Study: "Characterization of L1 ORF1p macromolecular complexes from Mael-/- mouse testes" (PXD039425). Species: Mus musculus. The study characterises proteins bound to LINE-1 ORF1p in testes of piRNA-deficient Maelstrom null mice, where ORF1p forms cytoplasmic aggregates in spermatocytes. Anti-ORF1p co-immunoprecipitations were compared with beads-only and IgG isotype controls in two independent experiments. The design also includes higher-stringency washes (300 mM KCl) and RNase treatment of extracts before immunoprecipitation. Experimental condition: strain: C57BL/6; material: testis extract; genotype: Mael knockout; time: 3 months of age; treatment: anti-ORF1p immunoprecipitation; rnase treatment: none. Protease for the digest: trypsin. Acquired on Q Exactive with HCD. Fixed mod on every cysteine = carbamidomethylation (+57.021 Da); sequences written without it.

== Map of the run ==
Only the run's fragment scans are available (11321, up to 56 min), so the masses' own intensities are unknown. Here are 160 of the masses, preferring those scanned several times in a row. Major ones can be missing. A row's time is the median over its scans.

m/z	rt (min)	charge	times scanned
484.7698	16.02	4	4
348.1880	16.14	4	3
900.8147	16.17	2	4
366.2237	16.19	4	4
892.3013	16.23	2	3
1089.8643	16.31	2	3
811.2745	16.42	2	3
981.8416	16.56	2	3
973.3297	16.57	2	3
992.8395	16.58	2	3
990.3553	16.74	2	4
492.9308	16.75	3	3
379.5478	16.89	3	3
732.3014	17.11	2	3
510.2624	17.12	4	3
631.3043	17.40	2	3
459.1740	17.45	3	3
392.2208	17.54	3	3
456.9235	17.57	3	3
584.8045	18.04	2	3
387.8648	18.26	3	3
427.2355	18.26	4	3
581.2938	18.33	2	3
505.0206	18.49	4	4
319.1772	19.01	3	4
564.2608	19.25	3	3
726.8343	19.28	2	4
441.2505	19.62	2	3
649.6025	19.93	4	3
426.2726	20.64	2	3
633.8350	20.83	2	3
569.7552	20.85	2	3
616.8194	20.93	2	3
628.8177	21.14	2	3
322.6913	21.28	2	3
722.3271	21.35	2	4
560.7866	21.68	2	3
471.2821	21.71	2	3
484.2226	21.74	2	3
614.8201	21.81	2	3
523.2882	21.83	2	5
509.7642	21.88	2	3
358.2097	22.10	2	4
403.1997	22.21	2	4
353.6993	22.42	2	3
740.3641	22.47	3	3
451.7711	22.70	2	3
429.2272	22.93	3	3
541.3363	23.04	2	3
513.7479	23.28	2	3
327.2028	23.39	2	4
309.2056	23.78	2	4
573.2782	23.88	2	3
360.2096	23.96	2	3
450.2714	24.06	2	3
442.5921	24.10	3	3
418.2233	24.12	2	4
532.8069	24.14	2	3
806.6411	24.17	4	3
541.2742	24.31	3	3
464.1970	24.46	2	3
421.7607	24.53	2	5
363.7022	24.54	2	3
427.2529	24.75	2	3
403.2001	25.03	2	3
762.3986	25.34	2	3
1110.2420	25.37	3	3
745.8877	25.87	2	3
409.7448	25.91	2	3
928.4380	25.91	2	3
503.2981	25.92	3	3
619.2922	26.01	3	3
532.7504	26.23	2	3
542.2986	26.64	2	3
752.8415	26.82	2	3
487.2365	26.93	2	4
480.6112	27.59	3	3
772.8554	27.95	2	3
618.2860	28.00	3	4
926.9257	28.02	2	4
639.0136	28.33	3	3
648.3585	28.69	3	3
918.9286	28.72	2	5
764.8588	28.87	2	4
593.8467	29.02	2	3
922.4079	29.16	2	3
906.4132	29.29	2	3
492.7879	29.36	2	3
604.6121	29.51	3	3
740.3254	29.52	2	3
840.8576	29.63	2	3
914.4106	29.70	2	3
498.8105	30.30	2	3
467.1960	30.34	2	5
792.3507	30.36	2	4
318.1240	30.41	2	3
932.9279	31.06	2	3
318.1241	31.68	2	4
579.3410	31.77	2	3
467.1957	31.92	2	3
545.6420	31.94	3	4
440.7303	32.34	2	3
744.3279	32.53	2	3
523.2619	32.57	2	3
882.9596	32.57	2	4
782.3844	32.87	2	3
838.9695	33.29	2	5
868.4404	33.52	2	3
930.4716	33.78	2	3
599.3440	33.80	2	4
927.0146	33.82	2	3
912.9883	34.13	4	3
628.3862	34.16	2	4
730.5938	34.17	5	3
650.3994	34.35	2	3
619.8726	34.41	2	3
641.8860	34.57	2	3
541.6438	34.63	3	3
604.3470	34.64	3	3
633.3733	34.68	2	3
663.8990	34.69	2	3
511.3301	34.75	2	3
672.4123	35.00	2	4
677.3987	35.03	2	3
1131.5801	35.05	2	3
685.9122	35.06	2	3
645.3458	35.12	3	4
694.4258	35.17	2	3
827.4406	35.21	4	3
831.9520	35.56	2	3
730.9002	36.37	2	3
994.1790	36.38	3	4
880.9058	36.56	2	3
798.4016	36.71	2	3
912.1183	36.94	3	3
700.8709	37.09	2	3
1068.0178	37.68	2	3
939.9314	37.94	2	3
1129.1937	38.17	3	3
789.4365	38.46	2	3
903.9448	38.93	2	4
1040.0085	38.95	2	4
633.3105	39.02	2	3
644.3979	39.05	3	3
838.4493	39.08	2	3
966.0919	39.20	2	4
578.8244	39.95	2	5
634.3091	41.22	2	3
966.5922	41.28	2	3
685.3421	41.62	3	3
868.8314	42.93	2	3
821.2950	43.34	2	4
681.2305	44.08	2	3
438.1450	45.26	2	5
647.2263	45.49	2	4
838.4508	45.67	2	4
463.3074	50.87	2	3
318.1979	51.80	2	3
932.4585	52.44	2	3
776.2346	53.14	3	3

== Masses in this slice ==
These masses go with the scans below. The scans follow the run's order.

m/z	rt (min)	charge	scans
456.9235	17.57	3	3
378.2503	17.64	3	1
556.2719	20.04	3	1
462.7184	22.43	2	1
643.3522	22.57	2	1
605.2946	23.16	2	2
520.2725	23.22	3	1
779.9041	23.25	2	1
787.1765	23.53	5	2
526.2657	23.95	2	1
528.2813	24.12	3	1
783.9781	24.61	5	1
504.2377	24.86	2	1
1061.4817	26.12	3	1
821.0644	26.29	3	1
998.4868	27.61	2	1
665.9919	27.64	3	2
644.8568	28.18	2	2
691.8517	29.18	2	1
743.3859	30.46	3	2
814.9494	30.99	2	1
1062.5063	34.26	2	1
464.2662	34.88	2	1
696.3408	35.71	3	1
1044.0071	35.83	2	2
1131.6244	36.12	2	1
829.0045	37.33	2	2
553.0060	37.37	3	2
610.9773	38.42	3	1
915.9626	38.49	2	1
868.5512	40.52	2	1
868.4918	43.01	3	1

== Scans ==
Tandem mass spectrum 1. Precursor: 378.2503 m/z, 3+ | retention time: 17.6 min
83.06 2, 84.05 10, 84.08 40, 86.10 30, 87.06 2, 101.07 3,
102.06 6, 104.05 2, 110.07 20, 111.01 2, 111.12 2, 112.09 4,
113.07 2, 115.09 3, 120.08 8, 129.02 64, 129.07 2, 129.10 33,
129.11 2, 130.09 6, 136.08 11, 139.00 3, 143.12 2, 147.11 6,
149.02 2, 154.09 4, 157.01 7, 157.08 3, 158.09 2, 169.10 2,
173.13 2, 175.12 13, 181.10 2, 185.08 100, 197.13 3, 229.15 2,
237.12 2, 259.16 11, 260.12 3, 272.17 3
Identified fragments: -
Peptide matches: no confident match

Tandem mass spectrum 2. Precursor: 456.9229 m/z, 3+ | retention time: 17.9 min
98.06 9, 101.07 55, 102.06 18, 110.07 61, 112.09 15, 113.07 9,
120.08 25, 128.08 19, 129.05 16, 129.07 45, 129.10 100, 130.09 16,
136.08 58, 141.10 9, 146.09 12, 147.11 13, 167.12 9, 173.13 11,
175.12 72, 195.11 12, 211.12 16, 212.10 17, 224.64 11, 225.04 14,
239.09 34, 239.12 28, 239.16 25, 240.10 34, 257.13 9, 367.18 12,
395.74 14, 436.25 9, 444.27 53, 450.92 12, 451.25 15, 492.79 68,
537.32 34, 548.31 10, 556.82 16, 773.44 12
Identified fragments:
  175.12 y1 +R
  537.32 y5
  395.74 y7 2+ +PR
  444.27 y8 2+ +P
  492.79 y9 2+ +P
  556.82 y10 2+ +Q
  257.13 b2 +QQ
  773.44 y7-NH3
  548.31 y10-NH3 2+
  239.12 b2-H2O
  240.10 b2-NH3
  367.18 b3-H2O
  101.07 a1
  450.92 precursor-H2O 3+
  451.25 precursor-NH3 3+
  167.12 internal-PP-CO
  195.11 internal-PP
  112.09 immonium R-NH3
Peptide matches:
  QQQPPPRPPPAR: very high, 99%

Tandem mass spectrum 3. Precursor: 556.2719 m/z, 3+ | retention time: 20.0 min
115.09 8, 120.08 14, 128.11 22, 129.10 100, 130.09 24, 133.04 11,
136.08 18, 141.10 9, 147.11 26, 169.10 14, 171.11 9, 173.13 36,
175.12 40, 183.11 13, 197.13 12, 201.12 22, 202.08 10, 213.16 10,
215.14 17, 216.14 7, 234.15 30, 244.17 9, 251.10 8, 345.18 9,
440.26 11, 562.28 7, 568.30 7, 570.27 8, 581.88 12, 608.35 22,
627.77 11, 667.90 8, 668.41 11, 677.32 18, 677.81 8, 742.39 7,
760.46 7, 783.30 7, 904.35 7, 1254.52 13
Identified fragments:
  147.11 y1 +K
  234.15 y2 +S
  562.28 y5 +QAE
  677.32 y6 +D
  1254.52 y11
  627.77 y11 2+
  201.12 b2 +VT
  129.10 y1-H2O
  130.09 y1-NH3
  216.14 y2-H2O
  345.18 y3-H2O
  183.11 b2-H2O
  173.13 a2
  133.04 immonium C(cam)
Peptide matches:
  VTLVDSSCKDQAESK: high, 90%

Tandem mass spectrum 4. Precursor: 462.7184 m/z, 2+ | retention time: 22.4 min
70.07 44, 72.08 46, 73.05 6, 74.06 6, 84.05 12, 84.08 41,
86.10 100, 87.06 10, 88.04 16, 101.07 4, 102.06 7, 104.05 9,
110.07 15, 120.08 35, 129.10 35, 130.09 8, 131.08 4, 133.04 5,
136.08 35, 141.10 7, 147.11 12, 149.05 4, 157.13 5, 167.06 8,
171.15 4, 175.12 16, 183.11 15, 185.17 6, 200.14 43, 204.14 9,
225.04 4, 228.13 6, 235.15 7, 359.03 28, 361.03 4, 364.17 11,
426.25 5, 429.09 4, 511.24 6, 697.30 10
Identified fragments:
  147.11 y1 +K
  204.14 y2 +G
  364.17 y3 +C
  511.24 y4 +F
  697.30 y6 +GE
  228.13 b2 +NL
  129.10 y1-H2O
  130.09 y1-NH3
  87.06 a1
  200.14 a2
  84.05 immonium E-H2O
  84.08 immonium K-NH3
  86.10 immonium L/I
  102.06 immonium E
  120.08 immonium F
  133.04 immonium C(cam)
Peptide matches:
  NLGEFCGK: very high, 99%

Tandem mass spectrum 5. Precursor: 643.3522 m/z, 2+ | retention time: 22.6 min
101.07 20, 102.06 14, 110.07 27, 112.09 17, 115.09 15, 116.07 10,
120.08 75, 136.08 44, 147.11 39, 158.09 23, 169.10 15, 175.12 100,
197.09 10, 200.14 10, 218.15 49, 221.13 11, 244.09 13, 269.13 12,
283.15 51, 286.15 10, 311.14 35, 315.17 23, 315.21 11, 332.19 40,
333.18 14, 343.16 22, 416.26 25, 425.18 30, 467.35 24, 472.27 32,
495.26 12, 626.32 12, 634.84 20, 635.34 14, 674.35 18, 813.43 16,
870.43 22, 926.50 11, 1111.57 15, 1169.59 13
Identified fragments:
  175.12 y1 +R
  416.26 y3 +LQ
  674.35 y5 +EE
  472.27 y7 2+ +LR
  343.16 b3 +VNE
  870.43 b7
  1111.57 b9 +LQ
  158.09 y1-NH3
  286.15 y2-NH3
  813.43 y6-NH3
  926.50 y7-NH3
  1169.59 y9-NH3
  197.09 b2-NH3
  315.17 a3
  634.84 precursor-NH3 2+
  101.07 immonium Q
  102.06 immonium E
  112.09 immonium R-NH3
Peptide matches:
  VNELREELQR: very low, 35%
  REEQKAQLQR: very low, 20%
  RQ[+0.9840]AELEAAIQR: very low, 10%
More than one sequence is compatible with the scan.

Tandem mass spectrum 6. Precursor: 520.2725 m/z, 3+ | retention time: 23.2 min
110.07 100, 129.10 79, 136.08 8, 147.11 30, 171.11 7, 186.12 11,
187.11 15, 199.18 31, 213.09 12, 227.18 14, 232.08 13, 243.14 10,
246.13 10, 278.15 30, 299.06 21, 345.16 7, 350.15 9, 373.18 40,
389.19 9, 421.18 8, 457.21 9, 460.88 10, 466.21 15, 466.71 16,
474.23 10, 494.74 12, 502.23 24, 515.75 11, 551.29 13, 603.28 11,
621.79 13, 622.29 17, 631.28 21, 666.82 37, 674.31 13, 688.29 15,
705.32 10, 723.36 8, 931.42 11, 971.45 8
Identified fragments:
  674.31 y6
  494.74 y9 2+ +ASR
  551.29 y10 2+ +I
  666.82 y12 2+ +AC
  723.36 y13 2+ +L
  227.18 b2 +LL
  971.45 y9-NH3
  199.18 a2
  345.16 internal-LAC
Peptide matches:
  LLACIASRPGQCGR: high, 90%

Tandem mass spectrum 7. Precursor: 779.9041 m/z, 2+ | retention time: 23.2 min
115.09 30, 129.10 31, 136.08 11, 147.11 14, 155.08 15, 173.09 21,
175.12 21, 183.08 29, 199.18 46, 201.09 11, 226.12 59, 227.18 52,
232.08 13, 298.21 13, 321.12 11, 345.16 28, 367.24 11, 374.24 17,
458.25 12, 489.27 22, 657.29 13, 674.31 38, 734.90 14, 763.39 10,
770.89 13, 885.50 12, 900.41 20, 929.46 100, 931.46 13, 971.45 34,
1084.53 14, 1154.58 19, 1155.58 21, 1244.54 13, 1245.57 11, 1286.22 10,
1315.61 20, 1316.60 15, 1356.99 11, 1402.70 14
Identified fragments:
  175.12 y1 +R
  674.31 y6
  227.18 b2 +LL
  298.21 b3 +A
  458.25 b4 +C
  885.50 b8
  900.41 y8-NH3
  971.45 y9-NH3
  1084.53 y10-NH3
  199.18 a2
  770.89 precursor-H2O 2+
  345.16 internal-LAC
Peptide matches:
  LLACIASRPGQCGR: high, 90%

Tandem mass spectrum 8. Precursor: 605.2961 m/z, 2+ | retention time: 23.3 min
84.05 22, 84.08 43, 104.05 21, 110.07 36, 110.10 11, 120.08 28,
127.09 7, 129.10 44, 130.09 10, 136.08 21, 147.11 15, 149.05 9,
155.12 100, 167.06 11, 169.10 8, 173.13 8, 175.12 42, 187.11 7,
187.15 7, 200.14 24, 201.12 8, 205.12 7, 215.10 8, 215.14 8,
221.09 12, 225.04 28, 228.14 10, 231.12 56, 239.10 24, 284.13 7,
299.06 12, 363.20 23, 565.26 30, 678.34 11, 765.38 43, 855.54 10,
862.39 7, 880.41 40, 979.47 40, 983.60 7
Identified fragments:
  175.12 y1 +R
  363.20 y3 +TS
  565.26 y5 +SD
  678.34 y6 +I
  765.38 y7 +S
  880.41 y8 +D
  979.47 y9 +V
  231.12 b2 +VM
  862.39 y8-H2O
  104.05 immonium M
Peptide matches:
  VMVDSISDTSR: very high, 99%

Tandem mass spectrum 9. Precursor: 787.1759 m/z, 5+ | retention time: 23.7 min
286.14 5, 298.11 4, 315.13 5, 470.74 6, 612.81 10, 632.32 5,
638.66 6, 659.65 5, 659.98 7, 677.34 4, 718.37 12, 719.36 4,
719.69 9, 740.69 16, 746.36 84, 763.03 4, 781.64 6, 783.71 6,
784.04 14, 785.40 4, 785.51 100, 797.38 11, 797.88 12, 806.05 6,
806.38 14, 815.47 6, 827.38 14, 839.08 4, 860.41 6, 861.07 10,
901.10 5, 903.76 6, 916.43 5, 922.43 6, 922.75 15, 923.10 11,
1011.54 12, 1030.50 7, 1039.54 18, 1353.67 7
Identified fragments:
  659.65 y17 3+
  740.69 y20 3+ +GAD
  783.71 y21 3+ +E
  827.38 y22 3+ +M
  860.41 y23 3+ +V
  922.43 y25 3+ +GE
  1030.50 y28 3+ +PVQ
  632.32 b5
  746.36 b6 +N
  470.74 b8 2+ +PP
  1039.54 b9 +V
  612.81 b11 2+ +QG
  1353.67 b12 +E
  677.34 b12 2+
  718.37 b13-NH3 2+
  1011.54 a9
  286.14 internal-GEV
  315.13 internal-QGE
  659.98 y17 3+ 13C
  784.04 y21 3+ 13C
  922.75 y25 3+ 13C
Peptide matches:
  RPQYSNPPVQGEVMEGADNQGAGEQGRPVRQNM[+15.9949]YR: low, 55%
  RPQYSNPPVQGEVM[+15.9949]EGADNQGAGEQGRPVRQNMYR: very low, 35%
Localization is not certain.

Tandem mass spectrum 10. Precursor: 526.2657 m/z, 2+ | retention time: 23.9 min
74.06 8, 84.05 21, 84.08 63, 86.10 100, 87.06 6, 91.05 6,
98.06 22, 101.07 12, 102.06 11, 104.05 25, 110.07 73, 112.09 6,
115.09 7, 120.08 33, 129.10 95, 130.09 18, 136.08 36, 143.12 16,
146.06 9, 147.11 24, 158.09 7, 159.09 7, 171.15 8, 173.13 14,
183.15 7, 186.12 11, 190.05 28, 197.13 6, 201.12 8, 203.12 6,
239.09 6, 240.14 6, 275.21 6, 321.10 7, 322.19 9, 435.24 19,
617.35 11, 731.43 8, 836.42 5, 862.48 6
Identified fragments:
  147.11 y1 +K
  275.21 y2 +K
  731.43 y6
  862.48 y7 +M
  190.05 b1 +[+42.0106]-M[+15.9949]
  321.10 b2 +M
  129.10 y1-H2O
  130.09 y1-NH3
  84.05 immonium E-H2O
  84.08 immonium K-NH3
  86.10 immonium L/I
  102.06 immonium E
  104.05 immonium M
Peptide matches:
  [+42.0106]-M[+15.9949]MVEDIKK: very high, 98%

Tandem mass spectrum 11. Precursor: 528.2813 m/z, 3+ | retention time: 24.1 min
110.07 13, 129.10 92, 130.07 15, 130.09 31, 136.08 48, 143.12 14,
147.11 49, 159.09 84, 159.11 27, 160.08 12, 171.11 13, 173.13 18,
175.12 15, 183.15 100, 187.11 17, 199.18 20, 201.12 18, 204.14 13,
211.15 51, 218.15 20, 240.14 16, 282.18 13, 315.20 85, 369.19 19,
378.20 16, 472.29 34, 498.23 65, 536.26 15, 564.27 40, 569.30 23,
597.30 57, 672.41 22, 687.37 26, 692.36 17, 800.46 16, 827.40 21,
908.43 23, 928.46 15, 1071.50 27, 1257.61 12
Identified fragments: -
Peptide matches: not identified

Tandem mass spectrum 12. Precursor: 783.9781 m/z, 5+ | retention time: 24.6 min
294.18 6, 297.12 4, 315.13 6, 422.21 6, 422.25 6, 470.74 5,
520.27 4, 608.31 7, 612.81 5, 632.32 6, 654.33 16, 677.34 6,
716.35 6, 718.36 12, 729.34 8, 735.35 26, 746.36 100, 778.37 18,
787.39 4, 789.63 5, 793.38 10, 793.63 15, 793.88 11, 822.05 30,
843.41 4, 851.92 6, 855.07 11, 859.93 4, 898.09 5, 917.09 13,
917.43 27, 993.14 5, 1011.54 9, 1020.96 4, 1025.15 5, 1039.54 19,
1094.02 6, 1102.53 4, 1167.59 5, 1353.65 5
Identified fragments:
  859.93 y15 2+
  654.33 y17 3+ +NQ
  716.35 y19 3+ +AD
  1102.53 y20 2+ +G
  735.35 y20 3+
  778.37 y21 3+ +E
  822.05 y22 3+ +M
  855.07 y23 3+ +V
  898.09 y24 3+ +E
  917.09 y25 3+ +G
  1025.15 y28 3+ +PVQ
  632.32 b5
  746.36 b6 +N
  843.41 b7 +P
  422.21 b7 2+
  470.74 b8 2+ +P
  1039.54 b9 +V
  520.27 b9 2+
  1167.59 b10 +Q
  612.81 b11 2+ +G
  1353.65 b12 +E
  677.34 b12 2+
  787.39 y13-NH3 2+
  1094.02 y20-NH3 2+
  729.34 b6-NH3
  718.36 b13-NH3 2+
  1011.54 a9
  294.18 internal-PPV
  297.12 internal-QGE-H2O
  315.13 internal-QGE
  608.31 internal-PPVQGE
  917.43 y25 3+ 13C
Peptide matches:
  RPQYSNPPVQGEVMEGADNQGAGEQGRPVRQNMYR: high, 90%

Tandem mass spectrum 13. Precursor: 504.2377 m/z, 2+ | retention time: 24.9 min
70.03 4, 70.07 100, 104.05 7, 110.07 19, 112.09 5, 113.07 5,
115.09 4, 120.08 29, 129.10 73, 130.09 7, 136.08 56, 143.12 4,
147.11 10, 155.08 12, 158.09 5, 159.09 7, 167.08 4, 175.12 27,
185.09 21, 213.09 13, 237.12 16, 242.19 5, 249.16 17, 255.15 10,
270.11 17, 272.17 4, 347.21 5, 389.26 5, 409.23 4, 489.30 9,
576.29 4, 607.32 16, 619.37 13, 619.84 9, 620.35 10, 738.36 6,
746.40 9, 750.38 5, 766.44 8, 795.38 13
Identified fragments:
  175.12 y1 +R
  272.17 y2 +P
  607.32 y5 +TSF
  738.36 y6 +M
  795.38 y7 +G
  213.09 b2 +DP
  270.11 b3 +G
  158.09 y1-NH3
  255.15 y2-NH3
  185.09 a2
  155.08 internal-PG
  70.07 immonium P
  104.05 immonium M
  112.09 immonium R-NH3
  120.08 immonium F
Peptide matches:
  DPGMTSFPR: very high, 99%

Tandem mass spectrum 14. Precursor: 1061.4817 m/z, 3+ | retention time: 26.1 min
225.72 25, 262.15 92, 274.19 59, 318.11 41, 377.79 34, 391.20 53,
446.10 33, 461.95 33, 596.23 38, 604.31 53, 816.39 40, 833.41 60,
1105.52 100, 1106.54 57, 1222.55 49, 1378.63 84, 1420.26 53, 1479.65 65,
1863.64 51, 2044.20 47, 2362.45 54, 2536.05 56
Identified fragments:
  262.15 y2 +SR
  391.20 y3 +E
  604.31 y5 +NV
  833.41 y7 +TQ
  1105.52 y10 +GSQ
  1378.63 y13 +SAD
  1479.65 y14 +T
  318.11 b3 +MAD
  816.39 y7-NH3
Peptide matches:
  MADVGTSAGISEADGAAAQTSADGSQTQNVESR: high, 90%

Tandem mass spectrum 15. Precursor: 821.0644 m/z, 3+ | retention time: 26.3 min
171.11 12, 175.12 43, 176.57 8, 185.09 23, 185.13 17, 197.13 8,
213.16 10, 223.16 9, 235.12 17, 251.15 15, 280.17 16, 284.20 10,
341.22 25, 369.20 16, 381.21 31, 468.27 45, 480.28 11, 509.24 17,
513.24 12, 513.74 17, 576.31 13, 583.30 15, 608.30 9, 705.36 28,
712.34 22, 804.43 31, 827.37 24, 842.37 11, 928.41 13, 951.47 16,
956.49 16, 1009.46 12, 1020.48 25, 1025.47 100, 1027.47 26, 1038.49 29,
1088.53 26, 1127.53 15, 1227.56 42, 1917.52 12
Identified fragments:
  175.12 y1 +R
  369.20 y3 +GH
  468.27 y4 +V
  583.30 y5 +D
  712.34 y6 +E
  827.37 y7 +D
  928.41 y8 +T
  1025.47 y9 +P
  513.24 y9 2+
  1227.56 y11 +TT
  197.13 b2 +VP
  576.31 b5 +HLE
  705.36 b6 +E
  804.43 b7 +V
  951.47 b8 +M[+15.9949]
  1038.49 b9 +S
  1020.48 b9-H2O
  185.09 internal-SP
  223.16 internal-HL-CO
  235.12 internal-PH
  251.15 internal-HL
  509.24 internal-HLEE
Peptide matches:
  VPHLEEVM[+15.9949]SPVTTPTDEDVGHR: very high, 99%

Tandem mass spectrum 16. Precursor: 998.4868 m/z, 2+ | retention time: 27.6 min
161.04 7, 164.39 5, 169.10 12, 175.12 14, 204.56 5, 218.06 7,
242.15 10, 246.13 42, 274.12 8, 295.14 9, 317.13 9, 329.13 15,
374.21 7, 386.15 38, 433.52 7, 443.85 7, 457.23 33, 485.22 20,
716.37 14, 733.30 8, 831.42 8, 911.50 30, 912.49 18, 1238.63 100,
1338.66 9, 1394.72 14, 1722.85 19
Identified fragments:
  175.12 y1 +R
  1238.63 y10
  1394.72 y12 +GV
  1722.85 y15 +PAC
  274.12 b2 +CI
  246.13 a2
  169.10 internal-PA
  218.06 internal-CG
  317.13 internal-CGV
  329.13 internal-PAC
  386.15 internal-PACG
  485.22 internal-PACGV
Peptide matches:
  CIPACGVPTEPFQVHQR: high, 90%

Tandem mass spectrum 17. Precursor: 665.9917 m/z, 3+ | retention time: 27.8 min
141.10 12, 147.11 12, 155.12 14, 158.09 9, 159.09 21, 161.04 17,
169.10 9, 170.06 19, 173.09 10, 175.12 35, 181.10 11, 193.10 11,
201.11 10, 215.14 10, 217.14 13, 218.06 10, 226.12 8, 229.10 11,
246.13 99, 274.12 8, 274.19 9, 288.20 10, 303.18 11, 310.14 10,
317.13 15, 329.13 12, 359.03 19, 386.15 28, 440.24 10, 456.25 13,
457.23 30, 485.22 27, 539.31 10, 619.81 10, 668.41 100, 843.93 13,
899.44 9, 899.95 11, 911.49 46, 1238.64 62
Same neutral mass as scan 16, at another charge and at about the same time. Recurring here: scan 16's b2, y1 and y10.
Identified fragments:
  175.12 y1 +R
  303.18 y2 +Q
  440.24 y3 +H
  539.31 y4 +V
  911.49 y7 +PFQ
  456.25 y7 2+
  1238.64 y10 +PTE
  274.12 b2 +CI
  158.09 y1-NH3
  246.13 a2
  317.13 internal-CGV
  329.13 internal-PAC
  386.15 internal-PACG
  485.22 internal-PACGV
Peptide matches:
  CIPACGVPTEPFQVHQR: high, 90%

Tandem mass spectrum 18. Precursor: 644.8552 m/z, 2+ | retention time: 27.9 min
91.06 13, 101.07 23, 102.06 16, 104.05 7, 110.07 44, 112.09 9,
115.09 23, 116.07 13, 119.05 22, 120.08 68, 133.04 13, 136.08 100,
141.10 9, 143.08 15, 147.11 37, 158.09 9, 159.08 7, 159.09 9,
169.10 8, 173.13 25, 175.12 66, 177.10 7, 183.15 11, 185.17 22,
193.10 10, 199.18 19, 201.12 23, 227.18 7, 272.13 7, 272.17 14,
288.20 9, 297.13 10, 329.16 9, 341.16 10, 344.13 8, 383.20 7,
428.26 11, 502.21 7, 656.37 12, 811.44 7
Identified fragments:
  175.12 y1 +R
  288.20 y2 +L
  159.08 b2 +TG
  428.26 b4 +LR
  158.09 y1-NH3
  101.07 immonium Q
  102.06 immonium E
  112.09 immonium R-NH3
Peptide matches:
  TGLRETGQTGLR: high, 90%

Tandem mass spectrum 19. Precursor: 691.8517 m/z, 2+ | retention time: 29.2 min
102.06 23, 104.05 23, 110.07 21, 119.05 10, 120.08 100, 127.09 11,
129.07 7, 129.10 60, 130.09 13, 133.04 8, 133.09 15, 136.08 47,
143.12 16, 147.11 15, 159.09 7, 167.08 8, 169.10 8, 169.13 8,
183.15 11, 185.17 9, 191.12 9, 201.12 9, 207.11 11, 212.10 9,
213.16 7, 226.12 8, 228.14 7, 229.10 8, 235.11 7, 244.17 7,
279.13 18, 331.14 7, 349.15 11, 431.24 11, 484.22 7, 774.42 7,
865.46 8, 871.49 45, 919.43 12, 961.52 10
Identified fragments:
  431.24 y4
  871.49 y8
  235.11 b2 +FS
  349.15 b3 +N
  331.14 b3-H2O
  207.11 a2
  129.07 internal-GA
  185.17 internal-VL-CO
  213.16 internal-VL
  229.10 internal-PM
  104.05 immonium M
  120.08 immonium F
  136.08 immonium Y
Peptide matches:
  FSNYPMVLGAQR: high, 90%

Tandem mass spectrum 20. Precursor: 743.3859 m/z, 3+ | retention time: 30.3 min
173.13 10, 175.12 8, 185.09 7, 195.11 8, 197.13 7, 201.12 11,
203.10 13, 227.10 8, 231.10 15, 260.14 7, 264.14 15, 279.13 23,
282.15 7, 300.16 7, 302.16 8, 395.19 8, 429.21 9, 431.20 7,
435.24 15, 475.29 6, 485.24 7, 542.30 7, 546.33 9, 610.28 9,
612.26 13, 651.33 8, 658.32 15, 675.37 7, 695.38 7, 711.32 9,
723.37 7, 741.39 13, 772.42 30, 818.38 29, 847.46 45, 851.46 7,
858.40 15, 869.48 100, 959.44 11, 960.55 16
Identified fragments:
  475.29 y4
  546.33 y5 +A
  675.37 y6 +E
  772.42 y7 +P
  869.48 y8 +P
  435.24 y8 2+
  231.10 b2 +TE
  818.38 b7
  851.46 y8-H2O
  203.10 a2
  185.09 internal-PS
  195.11 internal-PP
  227.10 internal-PE
  260.14 internal-MK
  264.14 internal-PPS-H2O
  282.15 internal-PPS
  395.19 internal-EAPP
  429.21 internal-PPSF
  542.30 internal-PPSFL
  610.28 internal-PPEASQ
Peptide matches:
  TEMKQEAPPSFLPPEASQLK: high, 90%

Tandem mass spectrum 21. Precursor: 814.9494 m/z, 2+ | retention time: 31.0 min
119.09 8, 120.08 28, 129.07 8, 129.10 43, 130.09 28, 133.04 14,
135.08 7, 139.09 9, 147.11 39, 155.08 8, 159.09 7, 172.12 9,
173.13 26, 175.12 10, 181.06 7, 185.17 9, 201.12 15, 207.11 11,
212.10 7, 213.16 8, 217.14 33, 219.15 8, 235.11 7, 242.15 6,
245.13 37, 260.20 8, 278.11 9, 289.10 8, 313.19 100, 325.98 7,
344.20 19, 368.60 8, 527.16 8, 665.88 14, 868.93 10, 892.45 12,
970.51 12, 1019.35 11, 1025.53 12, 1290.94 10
Identified fragments:
  147.11 y1 +K
  260.20 y2 +I
  1025.53 y9
  245.13 b2 +ML
  344.20 b3 +V
  129.10 y1-H2O
  130.09 y1-NH3
  217.14 a2
  120.08 immonium F
Peptide matches:
  MLVFLGHTNVEQIK: high, 90%

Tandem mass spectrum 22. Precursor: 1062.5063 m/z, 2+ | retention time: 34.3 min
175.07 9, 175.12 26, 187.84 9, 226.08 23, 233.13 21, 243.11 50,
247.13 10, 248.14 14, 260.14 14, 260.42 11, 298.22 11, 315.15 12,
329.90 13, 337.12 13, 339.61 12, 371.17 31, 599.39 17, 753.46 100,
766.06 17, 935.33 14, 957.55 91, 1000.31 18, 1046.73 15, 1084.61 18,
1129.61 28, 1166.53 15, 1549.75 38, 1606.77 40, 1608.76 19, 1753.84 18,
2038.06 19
Identified fragments:
  175.12 y1 +R
  599.39 y5
  753.46 y7 +PG
  957.55 y9 +GF
  1129.61 y11 +GD
  1549.75 y14 +PYC
  1606.77 y15 +G
  1753.84 y16 +F
  243.11 b2 +NQ
  371.17 b3 +Q
  226.08 b2-NH3
Peptide matches:
  NQQFGPYCGDGFPGPLTIR: very high, 99%

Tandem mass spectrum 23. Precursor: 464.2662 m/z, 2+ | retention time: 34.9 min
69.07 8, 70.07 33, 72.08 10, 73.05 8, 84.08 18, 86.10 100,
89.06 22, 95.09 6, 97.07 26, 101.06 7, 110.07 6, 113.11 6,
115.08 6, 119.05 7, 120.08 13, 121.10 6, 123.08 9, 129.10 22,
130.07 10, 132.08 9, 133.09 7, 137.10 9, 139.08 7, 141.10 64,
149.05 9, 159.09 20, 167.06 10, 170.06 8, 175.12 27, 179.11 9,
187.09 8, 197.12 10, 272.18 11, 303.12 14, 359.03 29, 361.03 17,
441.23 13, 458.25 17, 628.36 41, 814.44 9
Identified fragments:
  175.12 y1 +R
  458.25 y3 +PW
  628.36 y5 +GI
  814.44 y6 +W
  441.23 y3-NH3
  272.18 a2
  70.07 immonium P
  86.10 immonium L/I
  159.09 immonium W
Peptide matches:
  IWGIPWR: high, 95%

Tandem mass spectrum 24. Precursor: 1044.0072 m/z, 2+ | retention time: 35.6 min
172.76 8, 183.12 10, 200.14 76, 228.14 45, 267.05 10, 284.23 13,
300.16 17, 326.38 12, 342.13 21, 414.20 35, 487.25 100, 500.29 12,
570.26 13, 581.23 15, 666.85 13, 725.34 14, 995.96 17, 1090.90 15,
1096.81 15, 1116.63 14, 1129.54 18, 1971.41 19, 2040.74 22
Identified fragments:
  487.25 y4
  1129.54 y10
  228.14 b2 +NI
  414.20 b4 +AD
  200.14 a2
  342.13 internal-DPE
Peptide matches:
  NIADLMTQAGVEELDPENK: low, 60%

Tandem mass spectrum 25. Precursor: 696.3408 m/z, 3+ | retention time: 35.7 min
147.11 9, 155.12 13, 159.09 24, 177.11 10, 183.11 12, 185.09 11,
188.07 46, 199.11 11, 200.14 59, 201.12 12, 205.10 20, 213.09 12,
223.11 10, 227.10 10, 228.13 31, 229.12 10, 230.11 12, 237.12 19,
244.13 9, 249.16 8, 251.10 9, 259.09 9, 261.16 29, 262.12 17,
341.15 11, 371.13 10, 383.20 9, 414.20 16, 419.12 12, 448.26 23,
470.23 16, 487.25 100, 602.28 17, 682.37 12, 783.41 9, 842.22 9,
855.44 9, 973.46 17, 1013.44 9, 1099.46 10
Identified fragments:
  147.11 y1 +K
  261.16 y2 +N
  487.25 y4 +PE
  244.13 y4 2+
  602.28 y5 +D
  973.46 y8 +EEL
  228.13 b2 +NI
  414.20 b4 +AD
  470.23 y4-NH3
  200.14 a2
  185.09 internal-DP-CO
  199.11 internal-PE-CO
  201.12 internal-DL-CO
  213.09 internal-DP
  227.10 internal-PE
  229.12 internal-DL
  230.11 internal-TQ
  259.09 internal-EE
  341.15 internal-PEN
Peptide matches:
  NIADLMTQAGVEELDPENK: high, 90%

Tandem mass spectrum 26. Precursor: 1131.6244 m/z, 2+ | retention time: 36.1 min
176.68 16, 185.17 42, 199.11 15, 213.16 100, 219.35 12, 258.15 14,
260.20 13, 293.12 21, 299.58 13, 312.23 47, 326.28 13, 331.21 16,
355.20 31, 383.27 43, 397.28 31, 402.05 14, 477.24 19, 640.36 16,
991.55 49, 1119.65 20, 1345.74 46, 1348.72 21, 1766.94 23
Identified fragments:
  260.20 y2 +LK
  991.55 y9
  1119.65 y10 +K
  1345.74 y12 +PE
  213.16 b2 +VL
  312.23 b3 +V
  383.27 b4 +A
  185.17 a2
  199.11 internal-PT
  258.15 internal-EK
  293.12 internal-YE
  355.20 internal-PEK
  397.28 internal-LVAL
  477.24 internal-ALYE
Peptide matches:
  VLVALYEEPEKPTSALDFLK: high, 90%

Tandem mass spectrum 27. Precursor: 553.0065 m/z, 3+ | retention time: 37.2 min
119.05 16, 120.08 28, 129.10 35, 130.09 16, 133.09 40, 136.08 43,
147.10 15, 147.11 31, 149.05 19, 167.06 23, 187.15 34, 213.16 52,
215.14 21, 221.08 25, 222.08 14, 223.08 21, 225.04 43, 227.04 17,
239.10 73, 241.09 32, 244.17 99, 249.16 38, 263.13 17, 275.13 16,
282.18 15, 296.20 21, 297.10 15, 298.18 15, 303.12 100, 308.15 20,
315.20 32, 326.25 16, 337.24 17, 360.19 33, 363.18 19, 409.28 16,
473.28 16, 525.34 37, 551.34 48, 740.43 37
Identified fragments:
  147.11 y1 +K
  244.17 y2 +P
  315.20 y3 +A
  525.34 y5 +PL
  740.43 y7 +TN
  213.16 b2 +VI
  326.25 b3 +L
  129.10 y1-H2O
  130.09 y1-NH3
  298.18 y3-NH3
  282.18 internal-PLA
  136.08 immonium Y
Peptide matches:
  VILYTITLTNPLAPK: very high, 99%

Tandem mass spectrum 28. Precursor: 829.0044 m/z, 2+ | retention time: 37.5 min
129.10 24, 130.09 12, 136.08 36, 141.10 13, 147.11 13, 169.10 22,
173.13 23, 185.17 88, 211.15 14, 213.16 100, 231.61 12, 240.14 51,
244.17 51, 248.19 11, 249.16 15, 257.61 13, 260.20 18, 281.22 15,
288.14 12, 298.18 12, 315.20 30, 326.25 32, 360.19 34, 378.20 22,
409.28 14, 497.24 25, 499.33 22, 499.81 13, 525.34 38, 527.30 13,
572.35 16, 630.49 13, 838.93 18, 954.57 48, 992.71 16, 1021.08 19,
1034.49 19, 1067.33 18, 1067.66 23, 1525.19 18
Same neutral mass as scan 27, in a different charge state and at about the same time. The peaks in common include scan 27's b2, b3, y1, y2, y3 and y5.
Identified fragments:
  147.11 y1 +K
  244.17 y2 +P
  315.20 y3 +A
  525.34 y5 +PL
  954.57 y9
  1067.66 y10 +I
  213.16 b2 +VI
  326.25 b3 +L
  129.10 y1-H2O
  130.09 y1-NH3
  298.18 y3-NH3
  572.35 b5-H2O
  185.17 a2
  141.10 internal-AP-CO
  169.10 internal-AP
  211.15 internal-PL
  360.19 internal-LYT-H2O
  378.20 internal-LYT
  136.08 immonium Y
Peptide matches:
  VILYTITLTNPLAPK: very high, 99%

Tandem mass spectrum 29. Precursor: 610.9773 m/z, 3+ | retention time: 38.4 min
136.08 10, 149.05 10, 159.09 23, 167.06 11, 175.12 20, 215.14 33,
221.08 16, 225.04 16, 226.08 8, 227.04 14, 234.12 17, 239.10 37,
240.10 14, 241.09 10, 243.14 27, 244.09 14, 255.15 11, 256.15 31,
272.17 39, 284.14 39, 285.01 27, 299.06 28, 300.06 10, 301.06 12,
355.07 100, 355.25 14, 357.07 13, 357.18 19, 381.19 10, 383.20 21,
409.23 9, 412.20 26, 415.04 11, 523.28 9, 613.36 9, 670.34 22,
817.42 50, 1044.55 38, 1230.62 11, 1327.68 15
Identified fragments:
  175.12 y1 +R
  272.17 y2 +P
  409.23 y3 +H
  523.28 y4 +N
  670.34 y5 +F
  817.42 y6 +F
  1044.55 y8 +QV
  1230.62 y9 +W
  1327.68 y10 +P
  243.14 b2 +IE
  357.18 b3 +N
  255.15 y2-NH3
  215.14 a2
  412.20 internal-PWQ
  159.09 immonium W
Peptide matches:
  IENFPWQVFFNHPR: very high, 99%

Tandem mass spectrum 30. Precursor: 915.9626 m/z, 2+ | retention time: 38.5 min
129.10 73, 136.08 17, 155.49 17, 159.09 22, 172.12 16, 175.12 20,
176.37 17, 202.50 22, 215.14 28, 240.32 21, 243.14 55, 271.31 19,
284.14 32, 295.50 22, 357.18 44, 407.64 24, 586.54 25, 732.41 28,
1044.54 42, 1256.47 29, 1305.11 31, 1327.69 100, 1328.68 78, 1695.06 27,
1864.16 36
The same neutral mass as scan 29, in a different charge state and at about the same time. The peaks in common include scan 29's b2, b3, y1, y8 and y10.
Identified fragments:
  175.12 y1 +R
  1044.54 y8
  1327.69 y10 +PW
  243.14 b2 +IE
  357.18 b3 +N
  215.14 a2
  159.09 immonium W
Peptide matches:
  IENFPWQVFFNHPR: high, 90%

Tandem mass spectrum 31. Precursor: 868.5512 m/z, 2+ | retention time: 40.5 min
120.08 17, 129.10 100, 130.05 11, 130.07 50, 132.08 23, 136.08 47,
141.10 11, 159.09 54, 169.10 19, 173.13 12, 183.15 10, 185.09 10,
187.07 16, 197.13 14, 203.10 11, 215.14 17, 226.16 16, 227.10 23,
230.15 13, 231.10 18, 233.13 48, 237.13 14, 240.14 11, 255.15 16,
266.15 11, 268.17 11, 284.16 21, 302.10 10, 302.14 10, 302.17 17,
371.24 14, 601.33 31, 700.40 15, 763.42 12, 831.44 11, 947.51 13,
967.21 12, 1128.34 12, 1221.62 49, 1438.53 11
Identified fragments: -
Peptide matches: unassigned

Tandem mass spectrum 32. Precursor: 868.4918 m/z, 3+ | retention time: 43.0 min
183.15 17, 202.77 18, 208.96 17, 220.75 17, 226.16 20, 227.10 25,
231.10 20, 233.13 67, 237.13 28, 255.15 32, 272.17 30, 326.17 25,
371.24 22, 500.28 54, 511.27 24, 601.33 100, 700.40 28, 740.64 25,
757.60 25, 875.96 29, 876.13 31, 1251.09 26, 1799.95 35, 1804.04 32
Identified fragments: -
Peptide matches: none found

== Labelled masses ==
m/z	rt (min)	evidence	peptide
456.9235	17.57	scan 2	QQQPPPRPPPAR
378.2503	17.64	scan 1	no label
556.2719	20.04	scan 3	VTLVDSSCKDQAESK
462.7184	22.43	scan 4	NLGEFCGK
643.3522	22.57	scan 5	VNELREELQR (only a guess)
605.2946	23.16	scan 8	VMVDSISDTSR
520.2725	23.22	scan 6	LLACIASRPGQCGR
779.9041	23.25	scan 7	LLACIASRPGQCGR
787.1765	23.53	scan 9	RPQYSNPPVQGEVMEGADNQGAGEQGRPVRQNM[+15.9949]YR (site uncertain)
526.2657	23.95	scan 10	[+42.0106]-M[+15.9949]MVEDIKK
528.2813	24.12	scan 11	no label
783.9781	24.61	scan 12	RPQYSNPPVQGEVMEGADNQGAGEQGRPVRQNMYR
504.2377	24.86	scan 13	DPGMTSFPR
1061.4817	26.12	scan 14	MADVGTSAGISEADGAAAQTSADGSQTQNVESR
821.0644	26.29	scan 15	VPHLEEVM[+15.9949]SPVTTPTDEDVGHR
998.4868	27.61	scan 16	CIPACGVPTEPFQVHQR
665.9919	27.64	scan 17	CIPACGVPTEPFQVHQR
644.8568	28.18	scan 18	TGLRETGQTGLR
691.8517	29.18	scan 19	FSNYPMVLGAQR
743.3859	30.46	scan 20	TEMKQEAPPSFLPPEASQLK
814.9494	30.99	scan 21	MLVFLGHTNVEQIK
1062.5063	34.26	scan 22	NQQFGPYCGDGFPGPLTIR
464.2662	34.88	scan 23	IWGIPWR
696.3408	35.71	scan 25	NIADLMTQAGVEELDPENK
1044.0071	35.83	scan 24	NIADLMTQAGVEELDPENK (uncertain)
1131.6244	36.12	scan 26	VLVALYEEPEKPTSALDFLK
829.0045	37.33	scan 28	VILYTITLTNPLAPK
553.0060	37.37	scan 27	VILYTITLTNPLAPK
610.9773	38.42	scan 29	IENFPWQVFFNHPR
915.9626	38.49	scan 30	IENFPWQVFFNHPR
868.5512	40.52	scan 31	no label
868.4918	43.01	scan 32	no label